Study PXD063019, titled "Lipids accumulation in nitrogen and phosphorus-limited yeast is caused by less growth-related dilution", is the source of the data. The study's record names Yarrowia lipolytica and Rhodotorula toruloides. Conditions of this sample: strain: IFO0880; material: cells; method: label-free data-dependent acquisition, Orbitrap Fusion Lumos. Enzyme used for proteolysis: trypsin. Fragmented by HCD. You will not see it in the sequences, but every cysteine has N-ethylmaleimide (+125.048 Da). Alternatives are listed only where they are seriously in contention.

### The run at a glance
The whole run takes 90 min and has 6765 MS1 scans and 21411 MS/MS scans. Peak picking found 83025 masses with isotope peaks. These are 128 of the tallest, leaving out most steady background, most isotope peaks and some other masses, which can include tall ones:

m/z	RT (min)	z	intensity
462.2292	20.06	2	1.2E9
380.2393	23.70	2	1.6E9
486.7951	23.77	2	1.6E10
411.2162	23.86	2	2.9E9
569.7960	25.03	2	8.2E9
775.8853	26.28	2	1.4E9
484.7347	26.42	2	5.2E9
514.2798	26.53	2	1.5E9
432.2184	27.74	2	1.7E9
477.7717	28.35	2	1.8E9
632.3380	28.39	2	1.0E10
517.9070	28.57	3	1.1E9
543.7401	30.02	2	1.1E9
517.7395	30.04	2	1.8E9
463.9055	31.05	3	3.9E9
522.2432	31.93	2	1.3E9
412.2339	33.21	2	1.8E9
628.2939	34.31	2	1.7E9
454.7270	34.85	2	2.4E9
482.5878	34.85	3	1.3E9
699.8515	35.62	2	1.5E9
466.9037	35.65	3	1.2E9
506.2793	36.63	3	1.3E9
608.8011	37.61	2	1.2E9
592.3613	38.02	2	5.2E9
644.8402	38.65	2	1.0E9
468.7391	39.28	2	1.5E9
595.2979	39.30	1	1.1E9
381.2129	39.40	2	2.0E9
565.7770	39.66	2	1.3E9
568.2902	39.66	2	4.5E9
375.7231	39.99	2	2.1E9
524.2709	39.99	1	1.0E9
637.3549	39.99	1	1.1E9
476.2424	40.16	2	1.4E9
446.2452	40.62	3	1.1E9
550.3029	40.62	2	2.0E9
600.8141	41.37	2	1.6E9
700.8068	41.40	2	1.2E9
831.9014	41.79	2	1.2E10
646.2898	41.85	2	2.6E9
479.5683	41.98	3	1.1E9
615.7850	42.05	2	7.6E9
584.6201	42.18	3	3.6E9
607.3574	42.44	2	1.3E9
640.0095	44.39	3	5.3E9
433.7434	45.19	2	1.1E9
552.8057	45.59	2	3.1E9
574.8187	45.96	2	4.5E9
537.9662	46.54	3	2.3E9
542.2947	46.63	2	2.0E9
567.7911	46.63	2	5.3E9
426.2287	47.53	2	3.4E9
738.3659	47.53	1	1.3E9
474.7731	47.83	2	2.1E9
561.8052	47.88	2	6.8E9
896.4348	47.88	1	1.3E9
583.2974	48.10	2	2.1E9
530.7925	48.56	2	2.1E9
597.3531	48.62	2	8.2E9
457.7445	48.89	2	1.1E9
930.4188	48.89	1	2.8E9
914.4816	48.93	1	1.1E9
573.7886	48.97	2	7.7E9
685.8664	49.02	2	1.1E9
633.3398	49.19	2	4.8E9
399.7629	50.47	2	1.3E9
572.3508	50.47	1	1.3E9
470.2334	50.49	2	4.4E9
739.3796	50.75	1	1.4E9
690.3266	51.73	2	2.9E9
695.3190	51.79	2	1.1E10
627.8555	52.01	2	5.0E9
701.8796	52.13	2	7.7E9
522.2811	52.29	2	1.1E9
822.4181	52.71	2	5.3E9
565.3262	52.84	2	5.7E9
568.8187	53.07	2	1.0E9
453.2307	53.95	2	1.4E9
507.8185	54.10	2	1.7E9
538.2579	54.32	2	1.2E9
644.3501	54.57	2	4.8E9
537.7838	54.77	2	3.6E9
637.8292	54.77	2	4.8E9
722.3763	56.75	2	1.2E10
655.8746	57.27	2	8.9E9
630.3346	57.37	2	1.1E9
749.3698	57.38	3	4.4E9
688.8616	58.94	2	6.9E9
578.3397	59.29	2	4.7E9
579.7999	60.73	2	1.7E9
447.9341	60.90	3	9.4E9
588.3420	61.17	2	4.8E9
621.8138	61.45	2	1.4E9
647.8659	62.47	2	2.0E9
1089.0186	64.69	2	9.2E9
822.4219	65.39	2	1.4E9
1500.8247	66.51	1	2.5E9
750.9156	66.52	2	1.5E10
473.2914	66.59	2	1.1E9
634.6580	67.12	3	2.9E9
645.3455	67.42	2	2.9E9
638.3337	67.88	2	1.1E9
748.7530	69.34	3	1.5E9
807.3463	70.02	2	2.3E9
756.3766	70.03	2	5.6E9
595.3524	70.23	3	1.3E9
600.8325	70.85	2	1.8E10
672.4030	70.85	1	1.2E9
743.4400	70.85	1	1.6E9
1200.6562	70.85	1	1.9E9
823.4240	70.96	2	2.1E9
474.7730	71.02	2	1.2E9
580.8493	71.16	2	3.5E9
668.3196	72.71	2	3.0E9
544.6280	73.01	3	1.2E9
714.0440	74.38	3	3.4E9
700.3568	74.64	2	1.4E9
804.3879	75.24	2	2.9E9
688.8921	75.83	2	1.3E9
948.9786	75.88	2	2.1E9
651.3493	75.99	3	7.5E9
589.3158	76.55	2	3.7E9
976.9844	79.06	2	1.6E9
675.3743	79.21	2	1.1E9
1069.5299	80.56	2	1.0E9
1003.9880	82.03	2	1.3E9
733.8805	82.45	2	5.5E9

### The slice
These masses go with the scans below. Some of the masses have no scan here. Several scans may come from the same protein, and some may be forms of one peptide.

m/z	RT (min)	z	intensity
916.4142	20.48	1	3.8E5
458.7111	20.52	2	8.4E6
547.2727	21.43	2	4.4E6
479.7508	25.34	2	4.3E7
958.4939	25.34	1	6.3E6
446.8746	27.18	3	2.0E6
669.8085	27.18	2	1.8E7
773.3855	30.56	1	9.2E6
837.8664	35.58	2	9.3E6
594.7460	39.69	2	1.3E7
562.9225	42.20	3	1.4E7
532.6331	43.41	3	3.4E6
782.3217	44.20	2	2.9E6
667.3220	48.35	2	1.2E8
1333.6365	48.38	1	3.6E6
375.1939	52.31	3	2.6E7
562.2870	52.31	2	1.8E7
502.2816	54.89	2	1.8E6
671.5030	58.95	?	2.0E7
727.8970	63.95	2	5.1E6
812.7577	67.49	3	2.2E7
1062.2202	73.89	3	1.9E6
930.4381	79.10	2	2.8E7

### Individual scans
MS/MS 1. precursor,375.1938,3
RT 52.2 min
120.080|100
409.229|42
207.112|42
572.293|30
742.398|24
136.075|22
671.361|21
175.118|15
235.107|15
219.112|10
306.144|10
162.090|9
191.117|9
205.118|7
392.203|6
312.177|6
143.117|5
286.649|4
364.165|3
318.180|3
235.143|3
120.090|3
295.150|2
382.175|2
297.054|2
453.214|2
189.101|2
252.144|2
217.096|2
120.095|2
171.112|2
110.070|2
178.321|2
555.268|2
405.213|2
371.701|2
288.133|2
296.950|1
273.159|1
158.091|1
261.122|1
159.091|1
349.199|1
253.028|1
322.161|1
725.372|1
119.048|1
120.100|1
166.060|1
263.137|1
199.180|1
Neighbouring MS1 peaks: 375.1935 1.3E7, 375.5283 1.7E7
Peptide candidates:
1. FSFAVYPHR 0.99
Protein: Alpha-mannosidase (FGENESH: predicted gene_17.6, A0A0K3CRH4)
Ions assigned: y1 at 175.118, y2 at 312.177, y3 at 409.229, y3^2+ at 205.118, y4 at 572.293, y4^2+ at 286.649, y5 at 671.361, y6 at 742.398, y6^2+ at 371.701, b2 at 235.107, b3 at 382.175, b4 at 453.214, y1-17 at 158.091, y2-17 at 295.150, y3-17 at 392.203, y4-17 at 555.268, y6-17 at 725.372, b2-18 at 217.096, b3-18 at 364.165, a2 at 207.112, int(AV-28) at 143.117, int(AV) at 171.112, int(FA-28) at 191.117, int(FA) at 219.112, int(VY-28) at 235.143, int(YP) at 261.122, int(VY) at 263.137, int(SFA-18) at 288.133, int(SFA) at 306.144, int(FAV) at 318.180, int(SFAV) at 405.213, immonium H at 110.070, immonium F at 120.080, immonium Y at 136.075

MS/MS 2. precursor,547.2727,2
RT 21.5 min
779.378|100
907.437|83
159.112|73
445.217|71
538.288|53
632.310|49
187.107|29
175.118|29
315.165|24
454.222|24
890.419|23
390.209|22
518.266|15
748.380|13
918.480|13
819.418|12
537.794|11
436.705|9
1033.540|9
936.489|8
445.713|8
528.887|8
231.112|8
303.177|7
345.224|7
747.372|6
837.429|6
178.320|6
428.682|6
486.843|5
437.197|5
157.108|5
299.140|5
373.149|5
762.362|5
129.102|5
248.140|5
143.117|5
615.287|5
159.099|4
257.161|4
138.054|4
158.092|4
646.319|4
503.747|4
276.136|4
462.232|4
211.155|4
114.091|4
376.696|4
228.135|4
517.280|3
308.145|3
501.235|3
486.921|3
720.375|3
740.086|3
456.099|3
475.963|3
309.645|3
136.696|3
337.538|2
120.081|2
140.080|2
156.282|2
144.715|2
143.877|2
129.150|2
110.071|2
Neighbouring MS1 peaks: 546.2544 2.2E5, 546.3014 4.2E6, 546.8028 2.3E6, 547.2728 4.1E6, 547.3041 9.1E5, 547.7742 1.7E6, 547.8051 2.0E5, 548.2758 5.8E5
Peptide candidates:
1. SVQFNQSQR 0.99
Protein: BY PROTMAP: gi|342319282|gb|EGU11231.1| Metallopeptidase MepB [Rhodotorula glutinis ATCC 204091] (FGENESH: predicted gene_1.795, A0A0K3C5I1)
Ions assigned: y1 at 175.118, y2 at 303.177, y3 at 390.209, y4 at 518.266, y5 at 632.310, y6 at 779.378, y7 at 907.437, y7^2+ at 454.222, b2 at 187.107, b3 at 315.165, b4 at 462.232, y1-18 at 157.108, y1-17 at 158.092, y5-17 at 615.287, y5-17^2+ at 308.145, y7-17^2+ at 445.713, a2 at 159.112, int(VQ) at 228.135, int(QF-28) at 248.140, int(QF) at 276.136, immonium F at 120.081

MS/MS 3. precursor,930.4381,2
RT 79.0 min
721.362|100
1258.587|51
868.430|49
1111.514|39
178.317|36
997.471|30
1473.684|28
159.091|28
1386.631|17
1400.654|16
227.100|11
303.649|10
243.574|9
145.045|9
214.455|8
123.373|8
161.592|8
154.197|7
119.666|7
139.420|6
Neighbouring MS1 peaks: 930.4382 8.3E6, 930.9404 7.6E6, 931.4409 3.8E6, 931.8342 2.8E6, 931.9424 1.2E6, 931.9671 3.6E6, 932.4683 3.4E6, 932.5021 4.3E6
Peptide candidates:
1. LSWSQFNEFPNTSFR 0.99
Protein: Alpha-mannosidase (FGENESH: predicted gene_17.6, A0A0K3CRH4)
Ions assigned: y6 at 721.362, y7 at 868.430, y8 at 997.471, y9 at 1111.514, y10 at 1258.587, y11 at 1386.631, y12 at 1473.684, immonium W at 159.091

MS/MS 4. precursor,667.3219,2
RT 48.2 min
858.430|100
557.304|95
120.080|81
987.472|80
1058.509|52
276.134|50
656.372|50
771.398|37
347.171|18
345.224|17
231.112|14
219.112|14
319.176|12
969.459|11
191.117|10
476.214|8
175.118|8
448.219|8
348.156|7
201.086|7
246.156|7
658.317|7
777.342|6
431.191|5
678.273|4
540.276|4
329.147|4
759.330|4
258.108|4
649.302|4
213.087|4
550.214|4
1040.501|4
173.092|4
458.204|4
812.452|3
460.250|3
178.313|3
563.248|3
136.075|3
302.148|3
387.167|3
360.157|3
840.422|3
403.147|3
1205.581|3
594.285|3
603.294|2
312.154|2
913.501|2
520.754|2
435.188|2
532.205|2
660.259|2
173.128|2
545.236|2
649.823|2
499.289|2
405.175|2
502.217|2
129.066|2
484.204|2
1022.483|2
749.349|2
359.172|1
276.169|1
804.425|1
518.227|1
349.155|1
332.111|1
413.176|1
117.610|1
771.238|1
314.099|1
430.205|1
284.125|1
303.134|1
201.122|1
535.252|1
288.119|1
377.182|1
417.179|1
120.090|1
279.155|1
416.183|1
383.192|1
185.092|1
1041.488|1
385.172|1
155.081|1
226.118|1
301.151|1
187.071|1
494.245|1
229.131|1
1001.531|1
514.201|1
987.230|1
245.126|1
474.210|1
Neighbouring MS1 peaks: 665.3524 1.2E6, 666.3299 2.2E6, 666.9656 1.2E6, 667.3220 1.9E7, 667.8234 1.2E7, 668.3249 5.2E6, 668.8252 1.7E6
Peptide candidates:
1. GAFAESDVPDVAR 0.99
Protein: Alpha-mannosidase (FGENESH: predicted gene_17.6, A0A0K3CRH4)
Ions assigned: y1 at 175.118, y2 at 246.156, y3 at 345.224, y4 at 460.250, y5 at 557.304, y6 at 656.372, y7 at 771.398, y8 at 858.430, y9 at 987.472, y9^2+ at 494.245, y10 at 1058.509, y11 at 1205.581, y11^2+ at 603.294, b2 at 129.066, b3 at 276.134, b4 at 347.171, b5 at 476.214, b6 at 563.248, b7 at 678.273, b8 at 777.342, y2-17 at 229.131, y5-17 at 540.276, y8-18 at 840.422, y9-18 at 969.459, y10-18 at 1040.501, y10-17 at 1041.488, y10-18^2+ at 520.754, y11-18^2+ at 594.285, b5-18 at 458.204, b6-18 at 545.236, b7-18 at 660.259, b8-18 at 759.330, a4 at 319.176, a5 at 448.219, a6 at 535.252, a8 at 749.349, prec-18^2+ at 658.317, int(AE-28) at 173.092, int(PD-28) at 185.092, int(AF-28) at 191.117, int(AE) at 201.086, int(PD) at 213.087, int(AF) at 219.112, int(AES) at 288.119, int(DVP) at 312.154, int(ESD-18) at 314.099, int(ESD) at 332.111, int(FAE) at 348.156, int(PDVA) at 383.192, int(AESD) at 403.147, int(FAES) at 435.188, immonium F at 120.080

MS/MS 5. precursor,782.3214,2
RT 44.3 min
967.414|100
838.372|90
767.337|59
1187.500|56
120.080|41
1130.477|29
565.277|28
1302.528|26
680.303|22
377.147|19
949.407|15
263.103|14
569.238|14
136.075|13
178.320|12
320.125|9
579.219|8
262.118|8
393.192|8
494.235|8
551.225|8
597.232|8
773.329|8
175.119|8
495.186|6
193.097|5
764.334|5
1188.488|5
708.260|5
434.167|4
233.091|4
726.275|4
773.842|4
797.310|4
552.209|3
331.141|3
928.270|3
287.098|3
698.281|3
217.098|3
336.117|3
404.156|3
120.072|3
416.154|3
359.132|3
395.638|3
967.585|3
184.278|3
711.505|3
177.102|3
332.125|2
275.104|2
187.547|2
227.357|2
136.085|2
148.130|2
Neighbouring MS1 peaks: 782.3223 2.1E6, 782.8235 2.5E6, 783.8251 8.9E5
Peptide candidates:
1. GGFDGYEASDATSMR 0.99
Protein: Vacuolar protein 14 C-terminal Fig4p binding-domain containing protein (AAT19DRAFT_13903, A0A2T0AA41)
Ions assigned: y1 at 175.119, y3 at 393.192, y4 at 494.235, y5 at 565.277, y6 at 680.303, y7 at 767.337, y8 at 838.372, y9 at 967.414, y10 at 1130.477, y11 at 1187.500, y12 at 1302.528, b3 at 262.118, b4 at 377.147, b5 at 434.167, b6 at 597.232, b7 at 726.275, b8 at 797.310, y9-18 at 949.407, b4-18 at 359.132, b5-18 at 416.154, b6-18 at 579.219, b7-18 at 708.260, a6 at 569.238, a7 at 698.281, int(FD) at 263.103, int(GFD) at 320.125, int(DGY) at 336.117, immonium F at 120.080, immonium Y at 136.075

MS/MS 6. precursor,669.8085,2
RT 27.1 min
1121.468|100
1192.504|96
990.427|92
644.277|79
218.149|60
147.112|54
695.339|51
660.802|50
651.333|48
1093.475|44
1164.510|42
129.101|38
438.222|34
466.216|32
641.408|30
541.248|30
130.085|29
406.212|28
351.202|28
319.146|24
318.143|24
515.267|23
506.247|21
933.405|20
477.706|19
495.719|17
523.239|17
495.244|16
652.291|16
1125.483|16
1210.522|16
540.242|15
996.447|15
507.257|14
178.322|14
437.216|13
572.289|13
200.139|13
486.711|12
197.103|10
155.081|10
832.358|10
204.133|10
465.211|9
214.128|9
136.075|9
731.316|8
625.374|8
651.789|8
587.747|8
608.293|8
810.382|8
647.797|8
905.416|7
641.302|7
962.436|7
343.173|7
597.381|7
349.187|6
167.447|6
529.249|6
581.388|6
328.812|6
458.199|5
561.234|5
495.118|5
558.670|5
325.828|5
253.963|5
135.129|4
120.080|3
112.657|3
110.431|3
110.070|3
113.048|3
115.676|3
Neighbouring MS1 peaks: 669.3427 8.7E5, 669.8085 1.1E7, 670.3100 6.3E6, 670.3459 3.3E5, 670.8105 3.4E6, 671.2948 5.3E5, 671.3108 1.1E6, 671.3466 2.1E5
Peptide candidates:
1. GREWDSTTGMAK 0.99
Protein: alcohol dehydrogenase (FGENESH: predicted gene_7.349, A0A0K3CGK2)
Ions assigned: y1 at 147.112, y2 at 218.149, y3 at 349.187, y4 at 406.212, y5 at 507.257, y7 at 695.339, y8 at 810.382, y9 at 996.447, y10 at 1125.483, y11^2+ at 641.302, b2 at 214.128, b3 at 343.173, b4 at 529.249, b5 at 644.277, b6 at 731.316, b7 at 832.358, b8 at 933.405, b9 at 990.427, b9^2+ at 495.719, b10 at 1121.468, b10^2+ at 561.234, b11 at 1192.504, y1-18 at 129.101, y1-17 at 130.085, y2-18 at 200.139, b2-17 at 197.103, b8-18^2+ at 458.199, b9-18^2+ at 486.711, b11-18^2+ at 587.747, a8 at 905.416, a9 at 962.436, a10 at 1093.475, a11 at 1164.510, prec-18^2+ at 660.802

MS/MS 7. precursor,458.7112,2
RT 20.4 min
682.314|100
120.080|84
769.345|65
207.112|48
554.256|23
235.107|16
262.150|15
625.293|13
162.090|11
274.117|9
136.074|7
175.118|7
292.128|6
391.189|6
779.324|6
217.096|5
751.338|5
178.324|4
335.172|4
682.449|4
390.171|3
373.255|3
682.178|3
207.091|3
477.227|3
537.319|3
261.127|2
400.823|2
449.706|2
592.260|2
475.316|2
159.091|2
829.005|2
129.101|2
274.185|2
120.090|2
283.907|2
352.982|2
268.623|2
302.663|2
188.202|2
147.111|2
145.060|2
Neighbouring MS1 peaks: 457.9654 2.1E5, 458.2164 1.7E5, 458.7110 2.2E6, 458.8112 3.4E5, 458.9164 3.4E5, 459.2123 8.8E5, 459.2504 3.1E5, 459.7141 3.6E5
Peptide candidates:
1. FSGAYESR 0.99
Protein: alcohol dehydrogenase (FGENESH: predicted gene_7.349, A0A0K3CGK2)
Ions assigned: y1 at 175.118, y2 at 262.150, y3 at 391.189, y4 at 554.256, y5 at 625.293, y6 at 682.314, y7 at 769.345, b2 at 235.107, b3 at 292.128, y4-18^2+ at 268.623, y7-18 at 751.338, b2-18 at 217.096, b3-18 at 274.117, a2 at 207.112, prec-18^2+ at 449.706, int(SG) at 145.060, immonium F at 120.080, immonium Y at 136.074

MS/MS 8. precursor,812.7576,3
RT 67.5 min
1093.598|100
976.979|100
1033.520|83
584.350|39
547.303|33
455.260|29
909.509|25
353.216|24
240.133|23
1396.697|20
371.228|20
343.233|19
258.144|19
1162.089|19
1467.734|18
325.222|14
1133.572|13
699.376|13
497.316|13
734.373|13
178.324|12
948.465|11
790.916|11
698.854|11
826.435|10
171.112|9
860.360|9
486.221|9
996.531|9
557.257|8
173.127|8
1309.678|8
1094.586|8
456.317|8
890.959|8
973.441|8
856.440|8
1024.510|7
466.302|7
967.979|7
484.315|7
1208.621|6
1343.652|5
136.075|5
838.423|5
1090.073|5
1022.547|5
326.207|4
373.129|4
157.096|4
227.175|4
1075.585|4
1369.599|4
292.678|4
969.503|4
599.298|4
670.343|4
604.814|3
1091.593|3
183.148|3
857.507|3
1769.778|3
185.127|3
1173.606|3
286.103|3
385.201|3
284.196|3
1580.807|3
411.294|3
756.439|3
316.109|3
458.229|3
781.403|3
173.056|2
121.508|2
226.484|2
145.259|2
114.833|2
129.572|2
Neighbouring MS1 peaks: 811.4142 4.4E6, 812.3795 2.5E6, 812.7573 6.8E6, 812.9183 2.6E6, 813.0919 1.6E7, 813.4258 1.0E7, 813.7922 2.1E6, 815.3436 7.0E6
Peptide candidates:
1. LGSILGDEALASTDPSPLDSPPRK 0.99
Protein: SEC7 domain-containing protein (AAT19DRAFT_16261, A0A2T0A663)
Ions assigned: y4 at 497.316, y5 at 584.350, y5^2+ at 292.678, y6 at 699.376, y8 at 909.509, y8^2+ at 455.260, y9 at 996.531, y10 at 1093.598, y10^2+ at 547.303, y11 at 1208.621, y11^2+ at 604.814, y12 at 1309.678, y13 at 1396.697, y13^2+ at 698.854, y14 at 1467.734, y14^2+ at 734.373, y15 at 1580.807, y15^2+ at 790.916, y16^2+ at 826.435, y17^2+ at 890.959, y18^2+ at 948.465, y19^2+ at 976.979, y20^2+ at 1033.520, y21^2+ at 1090.073, y22^2+ at 1133.572, y23^2+ at 1162.089, b2 at 171.112, b3 at 258.144, b4 at 371.228, b5 at 484.315, b9 at 856.440, b14 at 1343.652, y10-18 at 1075.585, y19-18^2+ at 967.979, y20-18^2+ at 1024.510, b3-18 at 240.133, b4-18 at 353.216, b5-18 at 466.302, b9-18 at 838.423, b11-18 at 1022.547, a4 at 343.233, a5 at 456.317, int(GD) at 173.056, int(AL) at 185.127, int(IL) at 227.175, int(ILG) at 284.196

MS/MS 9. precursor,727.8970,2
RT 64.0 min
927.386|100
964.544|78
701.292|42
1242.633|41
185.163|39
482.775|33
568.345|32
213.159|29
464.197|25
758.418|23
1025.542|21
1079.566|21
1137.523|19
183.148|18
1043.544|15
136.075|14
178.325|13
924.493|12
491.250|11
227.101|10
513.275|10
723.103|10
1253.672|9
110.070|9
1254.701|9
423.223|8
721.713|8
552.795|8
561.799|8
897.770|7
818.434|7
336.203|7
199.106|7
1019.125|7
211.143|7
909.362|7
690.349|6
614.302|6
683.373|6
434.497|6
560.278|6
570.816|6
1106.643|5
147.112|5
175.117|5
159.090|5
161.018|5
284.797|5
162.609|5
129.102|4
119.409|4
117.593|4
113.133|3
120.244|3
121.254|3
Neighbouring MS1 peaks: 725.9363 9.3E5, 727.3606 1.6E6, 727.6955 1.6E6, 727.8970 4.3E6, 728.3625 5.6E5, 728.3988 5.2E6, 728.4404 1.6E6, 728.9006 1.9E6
Peptide candidates:
1. VLYDPALDPNPIK 0.95
Protein: Histone-lysine N-methyltransferase, H3 lysine-4 specific (FGENESH: predicted gene_12.235, A0A0K3CKM4)
Ions assigned: y1 at 147.112, y5 at 568.345, y6 at 683.373, y9 at 964.544, y9^2+ at 482.775, y10 at 1079.566, y11 at 1242.633, b2 at 213.159, b4 at 491.250, y1-18 at 129.102, a2 at 185.163, immonium Y at 136.075
Probable second peptide in the scan: VVHPPIDPSTPIPEPCDGGK/3 at m/z 727.36, with b3 at 336.203, y6 at 701.292, b7 at 758.418, y8 at 927.386, b10 at 1043.544, y10 at 1137.523

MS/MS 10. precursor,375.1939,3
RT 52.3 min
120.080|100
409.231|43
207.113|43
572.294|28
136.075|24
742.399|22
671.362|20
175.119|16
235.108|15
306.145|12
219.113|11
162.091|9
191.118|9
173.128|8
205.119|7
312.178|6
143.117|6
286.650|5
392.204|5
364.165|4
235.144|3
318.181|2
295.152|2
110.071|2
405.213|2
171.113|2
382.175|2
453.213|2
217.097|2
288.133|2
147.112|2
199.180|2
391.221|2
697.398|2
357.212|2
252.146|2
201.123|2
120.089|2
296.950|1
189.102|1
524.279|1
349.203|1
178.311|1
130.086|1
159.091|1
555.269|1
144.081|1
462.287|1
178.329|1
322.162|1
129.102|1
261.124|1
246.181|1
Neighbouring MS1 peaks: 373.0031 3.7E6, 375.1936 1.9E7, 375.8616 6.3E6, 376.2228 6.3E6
The same precursor as scan 1 and at about the same time. Shared peaks include scan 1's y1, y2, y3, y3^2+, y4, y4^2+, y5 and y6.
Peptide candidates:
1. FSFAVYPHR 0.99
Protein: Alpha-mannosidase (FGENESH: predicted gene_17.6, A0A0K3CRH4)
Ions assigned: y1 at 175.119, y2 at 312.178, y3 at 409.231, y3^2+ at 205.119, y4 at 572.294, y4^2+ at 286.650, y5 at 671.362, y6 at 742.399, b2 at 235.108, b3 at 382.175, b4 at 453.213, y2-17 at 295.152, y3-18 at 391.221, y3-17 at 392.204, y4-17 at 555.269, b2-18 at 217.097, b3-18 at 364.165, a2 at 207.113, int(AV-28) at 143.117, int(AV) at 171.113, int(FA-28) at 191.118, int(FA) at 219.113, int(YP) at 261.124, int(SFA-18) at 288.133, int(SFA) at 306.145, int(FAV) at 318.181, int(SFAV) at 405.213, immonium H at 110.071, immonium F at 120.080, immonium Y at 136.075

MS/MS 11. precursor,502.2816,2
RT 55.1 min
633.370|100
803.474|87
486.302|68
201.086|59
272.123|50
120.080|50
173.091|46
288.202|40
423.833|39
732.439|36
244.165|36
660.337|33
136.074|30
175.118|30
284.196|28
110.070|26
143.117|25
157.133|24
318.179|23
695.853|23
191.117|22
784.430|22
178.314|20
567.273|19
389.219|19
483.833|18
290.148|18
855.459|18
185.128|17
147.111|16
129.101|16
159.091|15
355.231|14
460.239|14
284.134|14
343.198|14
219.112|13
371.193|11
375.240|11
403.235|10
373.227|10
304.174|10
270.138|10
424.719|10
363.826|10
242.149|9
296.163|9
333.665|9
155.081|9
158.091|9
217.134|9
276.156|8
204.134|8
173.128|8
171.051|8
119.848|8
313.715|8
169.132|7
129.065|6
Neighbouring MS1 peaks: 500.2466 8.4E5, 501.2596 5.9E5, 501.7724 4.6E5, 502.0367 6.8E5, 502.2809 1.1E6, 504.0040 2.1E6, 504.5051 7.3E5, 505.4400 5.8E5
Peptide candidates:
1. AEAVFPLTR 0.85
2. another sequence or form 0.15
Protein: LPPG:FO 2-phospho-L-lactate transferase CofD/UPF0052 (AAT19DRAFT_14671, A0A2T0A8G9)
Ions assigned: y1 at 175.118, y4 at 486.302, y5 at 633.370, y6 at 732.439, y7 at 803.474, b2 at 201.086, b3 at 272.123, b4 at 371.193, y1-17 at 158.091, a2 at 173.091, a4 at 343.198, int(AVF) at 318.179, immonium F at 120.080

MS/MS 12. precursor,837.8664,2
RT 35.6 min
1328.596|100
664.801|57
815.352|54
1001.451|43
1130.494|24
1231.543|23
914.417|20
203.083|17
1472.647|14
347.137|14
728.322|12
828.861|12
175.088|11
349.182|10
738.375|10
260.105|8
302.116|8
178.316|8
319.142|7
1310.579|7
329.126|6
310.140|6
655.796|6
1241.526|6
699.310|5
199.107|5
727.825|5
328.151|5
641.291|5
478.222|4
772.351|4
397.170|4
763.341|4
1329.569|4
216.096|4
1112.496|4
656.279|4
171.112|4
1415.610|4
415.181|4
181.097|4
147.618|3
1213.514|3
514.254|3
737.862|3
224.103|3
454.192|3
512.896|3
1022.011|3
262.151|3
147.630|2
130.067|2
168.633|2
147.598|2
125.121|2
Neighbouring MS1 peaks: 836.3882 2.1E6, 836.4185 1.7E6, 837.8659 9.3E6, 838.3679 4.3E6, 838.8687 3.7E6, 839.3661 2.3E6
Peptide candidates:
1. MAGSPTESVSSYESSR 0.99
Protein: alcohol dehydrogenase (FGENESH: predicted gene_7.349, A0A0K3CGK2)
Ions assigned: y2 at 262.151, y3 at 349.182, y4 at 478.222, y5 at 641.291, y6 at 728.322, y7 at 815.352, y8 at 914.417, y9 at 1001.451, y10 at 1130.494, y11 at 1231.543, y12 at 1328.596, y12^2+ at 664.801, y13 at 1415.610, y14 at 1472.647, y15^2+ at 772.351, b2 at 203.083, b3 at 260.105, b4 at 347.137, y10-18 at 1112.496, y12-18 at 1310.579, y12-18^2+ at 655.796, y13-18^2+ at 699.310, y14-18^2+ at 727.825, y15-18^2+ at 763.341, b4-18 at 329.126, a2 at 175.088, a4 at 319.142, prec-18^2+ at 828.861, int(PT-28) at 171.112, int(PT-18) at 181.097, int(PT) at 199.107, int(AGS) at 216.096, int(PTE-18) at 310.140, int(PTE) at 328.151, int(SPTE) at 415.181

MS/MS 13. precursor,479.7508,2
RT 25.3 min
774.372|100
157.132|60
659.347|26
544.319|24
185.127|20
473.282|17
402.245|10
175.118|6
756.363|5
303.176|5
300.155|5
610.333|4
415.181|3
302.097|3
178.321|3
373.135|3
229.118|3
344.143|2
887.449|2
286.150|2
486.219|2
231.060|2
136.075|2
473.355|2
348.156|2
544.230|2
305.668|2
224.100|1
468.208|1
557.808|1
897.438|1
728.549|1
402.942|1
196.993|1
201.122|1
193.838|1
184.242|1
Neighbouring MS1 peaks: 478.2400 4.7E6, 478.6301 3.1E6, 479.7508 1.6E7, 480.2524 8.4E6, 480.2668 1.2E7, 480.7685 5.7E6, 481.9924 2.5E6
Peptide candidates:
1. ALDDAAVQR 0.99
Protein: Alpha-mannosidase (FGENESH: predicted gene_17.6, A0A0K3CRH4)
Ions assigned: y1 at 175.118, y2 at 303.176, y3 at 402.245, y4 at 473.282, y5 at 544.319, y6 at 659.347, y7 at 774.372, y8 at 887.449, b2 at 185.127, b3 at 300.155, b4 at 415.181, b5 at 486.219, y2-17 at 286.150, y7-18 at 756.363, b5-18 at 468.208, a2 at 157.132, int(LD-28) at 201.122, int(LD) at 229.118, int(DD) at 231.060, int(DDA) at 302.097, int(LDD) at 344.143, int(DDAA) at 373.135

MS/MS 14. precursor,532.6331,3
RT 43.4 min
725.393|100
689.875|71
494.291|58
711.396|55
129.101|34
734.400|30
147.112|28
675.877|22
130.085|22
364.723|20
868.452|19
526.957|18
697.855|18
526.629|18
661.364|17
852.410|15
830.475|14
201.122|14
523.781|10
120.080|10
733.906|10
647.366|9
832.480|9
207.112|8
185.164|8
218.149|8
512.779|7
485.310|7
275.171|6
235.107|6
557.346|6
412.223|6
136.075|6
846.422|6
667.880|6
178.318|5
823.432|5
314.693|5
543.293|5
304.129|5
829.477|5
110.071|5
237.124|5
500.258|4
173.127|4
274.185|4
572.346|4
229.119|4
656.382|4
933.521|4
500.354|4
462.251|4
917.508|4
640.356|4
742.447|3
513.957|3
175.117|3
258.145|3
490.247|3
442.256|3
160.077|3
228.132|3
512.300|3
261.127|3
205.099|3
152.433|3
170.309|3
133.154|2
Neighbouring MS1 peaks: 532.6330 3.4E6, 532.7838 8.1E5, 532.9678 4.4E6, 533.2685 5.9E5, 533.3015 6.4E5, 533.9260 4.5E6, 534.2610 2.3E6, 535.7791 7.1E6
Peptide candidates:
1. DLARSLPDRSPLGAK 0.99
Protein: Alpha-mannosidase (FGENESH: predicted gene_17.6, A0A0K3CRH4)
Ions assigned: y1 at 147.112, y2 at 218.149, y3 at 275.171, y5 at 485.310, y6 at 572.346, y7^2+ at 364.723, y14^3+ at 494.291, b2 at 229.119, b5 at 543.293, b8 at 868.452, b9^2+ at 512.779, b12^2+ at 661.364, b13^2+ at 689.875, b14^2+ at 725.393, y1-18 at 129.101, y1-17 at 130.085, y3-17 at 258.145, y9-17^2+ at 462.251, y12-17^2+ at 640.356, y13-17^2+ at 675.877, a2 at 201.122, prec-18^3+ at 526.629, prec-17^3+ at 526.957

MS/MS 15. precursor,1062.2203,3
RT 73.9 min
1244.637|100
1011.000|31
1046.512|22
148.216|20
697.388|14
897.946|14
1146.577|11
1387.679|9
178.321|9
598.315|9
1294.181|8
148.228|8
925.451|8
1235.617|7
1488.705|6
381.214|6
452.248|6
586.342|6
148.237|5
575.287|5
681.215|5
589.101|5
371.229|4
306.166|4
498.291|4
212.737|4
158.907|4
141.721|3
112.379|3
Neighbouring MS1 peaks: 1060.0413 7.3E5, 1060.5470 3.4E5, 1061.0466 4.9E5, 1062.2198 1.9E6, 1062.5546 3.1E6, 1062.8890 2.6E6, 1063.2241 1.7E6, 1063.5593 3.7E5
Peptide candidates:
1. EVGIAQVPVSIAPEPTEQTSLLHSDTAPAAR 0.90
Protein: RING-type E3 ubiquitin transferase (FGENESH: predicted gene_5.82, A0A0K3CHI7)
Ions assigned: y6 at 586.342, y9 at 925.451, y17^2+ at 897.946, y19^2+ at 1011.000, y20^2+ at 1046.512, y22^2+ at 1146.577, y24^2+ at 1244.637, y25^2+ at 1294.181, b6 at 598.315, b7 at 697.388, y24-18^2+ at 1235.617, b4-18 at 381.214, b5-18 at 452.248, int(VSIA) at 371.229

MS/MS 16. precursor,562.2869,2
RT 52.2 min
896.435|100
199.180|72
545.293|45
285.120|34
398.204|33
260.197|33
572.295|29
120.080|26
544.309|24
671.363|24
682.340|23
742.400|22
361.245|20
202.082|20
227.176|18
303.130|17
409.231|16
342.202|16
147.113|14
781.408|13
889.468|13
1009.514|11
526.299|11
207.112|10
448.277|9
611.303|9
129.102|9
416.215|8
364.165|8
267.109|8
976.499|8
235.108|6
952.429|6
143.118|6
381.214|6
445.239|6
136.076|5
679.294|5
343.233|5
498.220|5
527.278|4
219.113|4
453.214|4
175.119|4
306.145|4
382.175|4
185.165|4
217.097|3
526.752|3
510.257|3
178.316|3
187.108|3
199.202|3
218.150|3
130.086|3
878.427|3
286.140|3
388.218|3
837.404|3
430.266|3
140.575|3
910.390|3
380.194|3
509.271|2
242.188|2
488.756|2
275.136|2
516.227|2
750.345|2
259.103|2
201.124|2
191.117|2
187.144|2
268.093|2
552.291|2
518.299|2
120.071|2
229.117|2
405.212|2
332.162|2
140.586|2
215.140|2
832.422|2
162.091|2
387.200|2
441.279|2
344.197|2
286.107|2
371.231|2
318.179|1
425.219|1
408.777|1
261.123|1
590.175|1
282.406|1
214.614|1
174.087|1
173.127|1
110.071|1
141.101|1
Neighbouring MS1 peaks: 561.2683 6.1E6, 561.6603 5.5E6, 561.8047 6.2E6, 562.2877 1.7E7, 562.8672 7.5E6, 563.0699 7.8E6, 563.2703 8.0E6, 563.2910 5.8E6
Same neutral mass as scan 1, in a different charge state and at about the same time. The peaks in common include scan 1's b2, b3, b4, y1, y3, y4, y5 and y6.
Peptide candidates:
1. FSFAVYPHR 0.99
Protein: Alpha-mannosidase (FGENESH: predicted gene_17.6, A0A0K3CRH4)
Ions assigned: y1 at 175.119, y3 at 409.231, y4 at 572.295, y5 at 671.363, y6 at 742.400, y7 at 889.468, y7^2+ at 445.239, y8 at 976.499, y8^2+ at 488.756, b2 at 235.108, b3 at 382.175, b4 at 453.214, b2-18 at 217.097, b3-18 at 364.165, a2 at 207.112, a4 at 425.219, int(SFA) at 306.145, int(FAV) at 318.179, int(SFAV) at 405.212, immonium H at 110.071, immonium F at 120.080, immonium Y at 136.076
Probable second peptide in the scan: LIDVATEYAK/2 at m/z 561.80, with y1 at 147.113, y2 at 218.150, b2 at 227.176, b3 at 342.202, y3 at 381.214, y4 at 510.257, y5 at 611.303, y6 at 682.340, y7 at 781.408, y8 at 896.435, y9 at 1009.514

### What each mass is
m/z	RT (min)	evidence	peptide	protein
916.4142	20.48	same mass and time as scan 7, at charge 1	FSGAYESR	alcohol dehydrogenase (A0A0K3CGK2)
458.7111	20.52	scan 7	FSGAYESR	alcohol dehydrogenase (A0A0K3CGK2)
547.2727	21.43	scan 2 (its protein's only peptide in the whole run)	SVQFNQSQR	BY PROTMAP: gi|342319282|gb|EGU11231.1| Metallopeptidase MepB [Rhodotorula glutinis ATCC 204091] (A0A0K3C5I1) (rests on one peptide)
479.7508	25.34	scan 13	ALDDAAVQR	Alpha-mannosidase (A0A0K3CRH4)
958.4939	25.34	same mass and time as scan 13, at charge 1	ALDDAAVQR	Alpha-mannosidase (A0A0K3CRH4)
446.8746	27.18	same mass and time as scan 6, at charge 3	GREWDSTTGMAK	alcohol dehydrogenase (A0A0K3CGK2)
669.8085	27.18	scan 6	GREWDSTTGMAK	alcohol dehydrogenase (A0A0K3CGK2)
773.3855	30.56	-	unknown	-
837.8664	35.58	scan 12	MAGSPTESVSSYESSR	alcohol dehydrogenase (A0A0K3CGK2)
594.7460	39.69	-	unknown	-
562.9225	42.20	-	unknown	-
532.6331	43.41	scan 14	DLARSLPDRSPLGAK	Alpha-mannosidase (A0A0K3CRH4)
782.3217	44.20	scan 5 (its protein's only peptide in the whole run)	GGFDGYEASDATSMR	Vacuolar protein 14 C-terminal Fig4p binding-domain containing protein (A0A2T0AA41) (rests on one peptide)
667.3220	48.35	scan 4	GAFAESDVPDVAR	Alpha-mannosidase (A0A0K3CRH4)
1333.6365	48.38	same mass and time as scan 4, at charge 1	GAFAESDVPDVAR	Alpha-mannosidase (A0A0K3CRH4)
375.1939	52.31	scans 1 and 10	FSFAVYPHR	Alpha-mannosidase (A0A0K3CRH4)
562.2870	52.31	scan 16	FSFAVYPHR	Alpha-mannosidase (A0A0K3CRH4)
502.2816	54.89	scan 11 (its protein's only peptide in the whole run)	AEAVFPLTR	LPPG:FO 2-phospho-L-lactate transferase CofD/UPF0052 (A0A2T0A8G9) (rests on one peptide)
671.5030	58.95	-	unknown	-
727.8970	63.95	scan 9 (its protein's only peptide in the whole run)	VLYDPALDPNPIK	Histone-lysine N-methyltransferase, H3 lysine-4 specific (A0A0K3CKM4) (rests on one peptide)
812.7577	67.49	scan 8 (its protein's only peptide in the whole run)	LGSILGDEALASTDPSPLDSPPRK	SEC7 domain-containing protein (A0A2T0A663) (rests on one peptide)
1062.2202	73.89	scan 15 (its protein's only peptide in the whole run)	EVGIAQVPVSIAPEPTEQTSLLHSDTAPAAR	RING-type E3 ubiquitin transferase (A0A0K3CHI7) (rests on one peptide)
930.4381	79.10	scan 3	LSWSQFNEFPNTSFR	Alpha-mannosidase (A0A0K3CRH4)

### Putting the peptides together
- Scans 1, 3, 4, 10, 13, 14 and 16: 5 peptides of Alpha-mannosidase (FGENESH: predicted gene_17.6, A0A0K3CRH4). These scans cover residues 221-235, 434-448, 714-722 and 994-1015 of its 1145 residues.
- Scans 6, 7 and 12: 3 peptides of alcohol dehydrogenase (FGENESH: predicted gene_7.349, A0A0K3CGK2). These scans cover residues 29-36, 118-129 and 2805-2820 of its 2991 residues.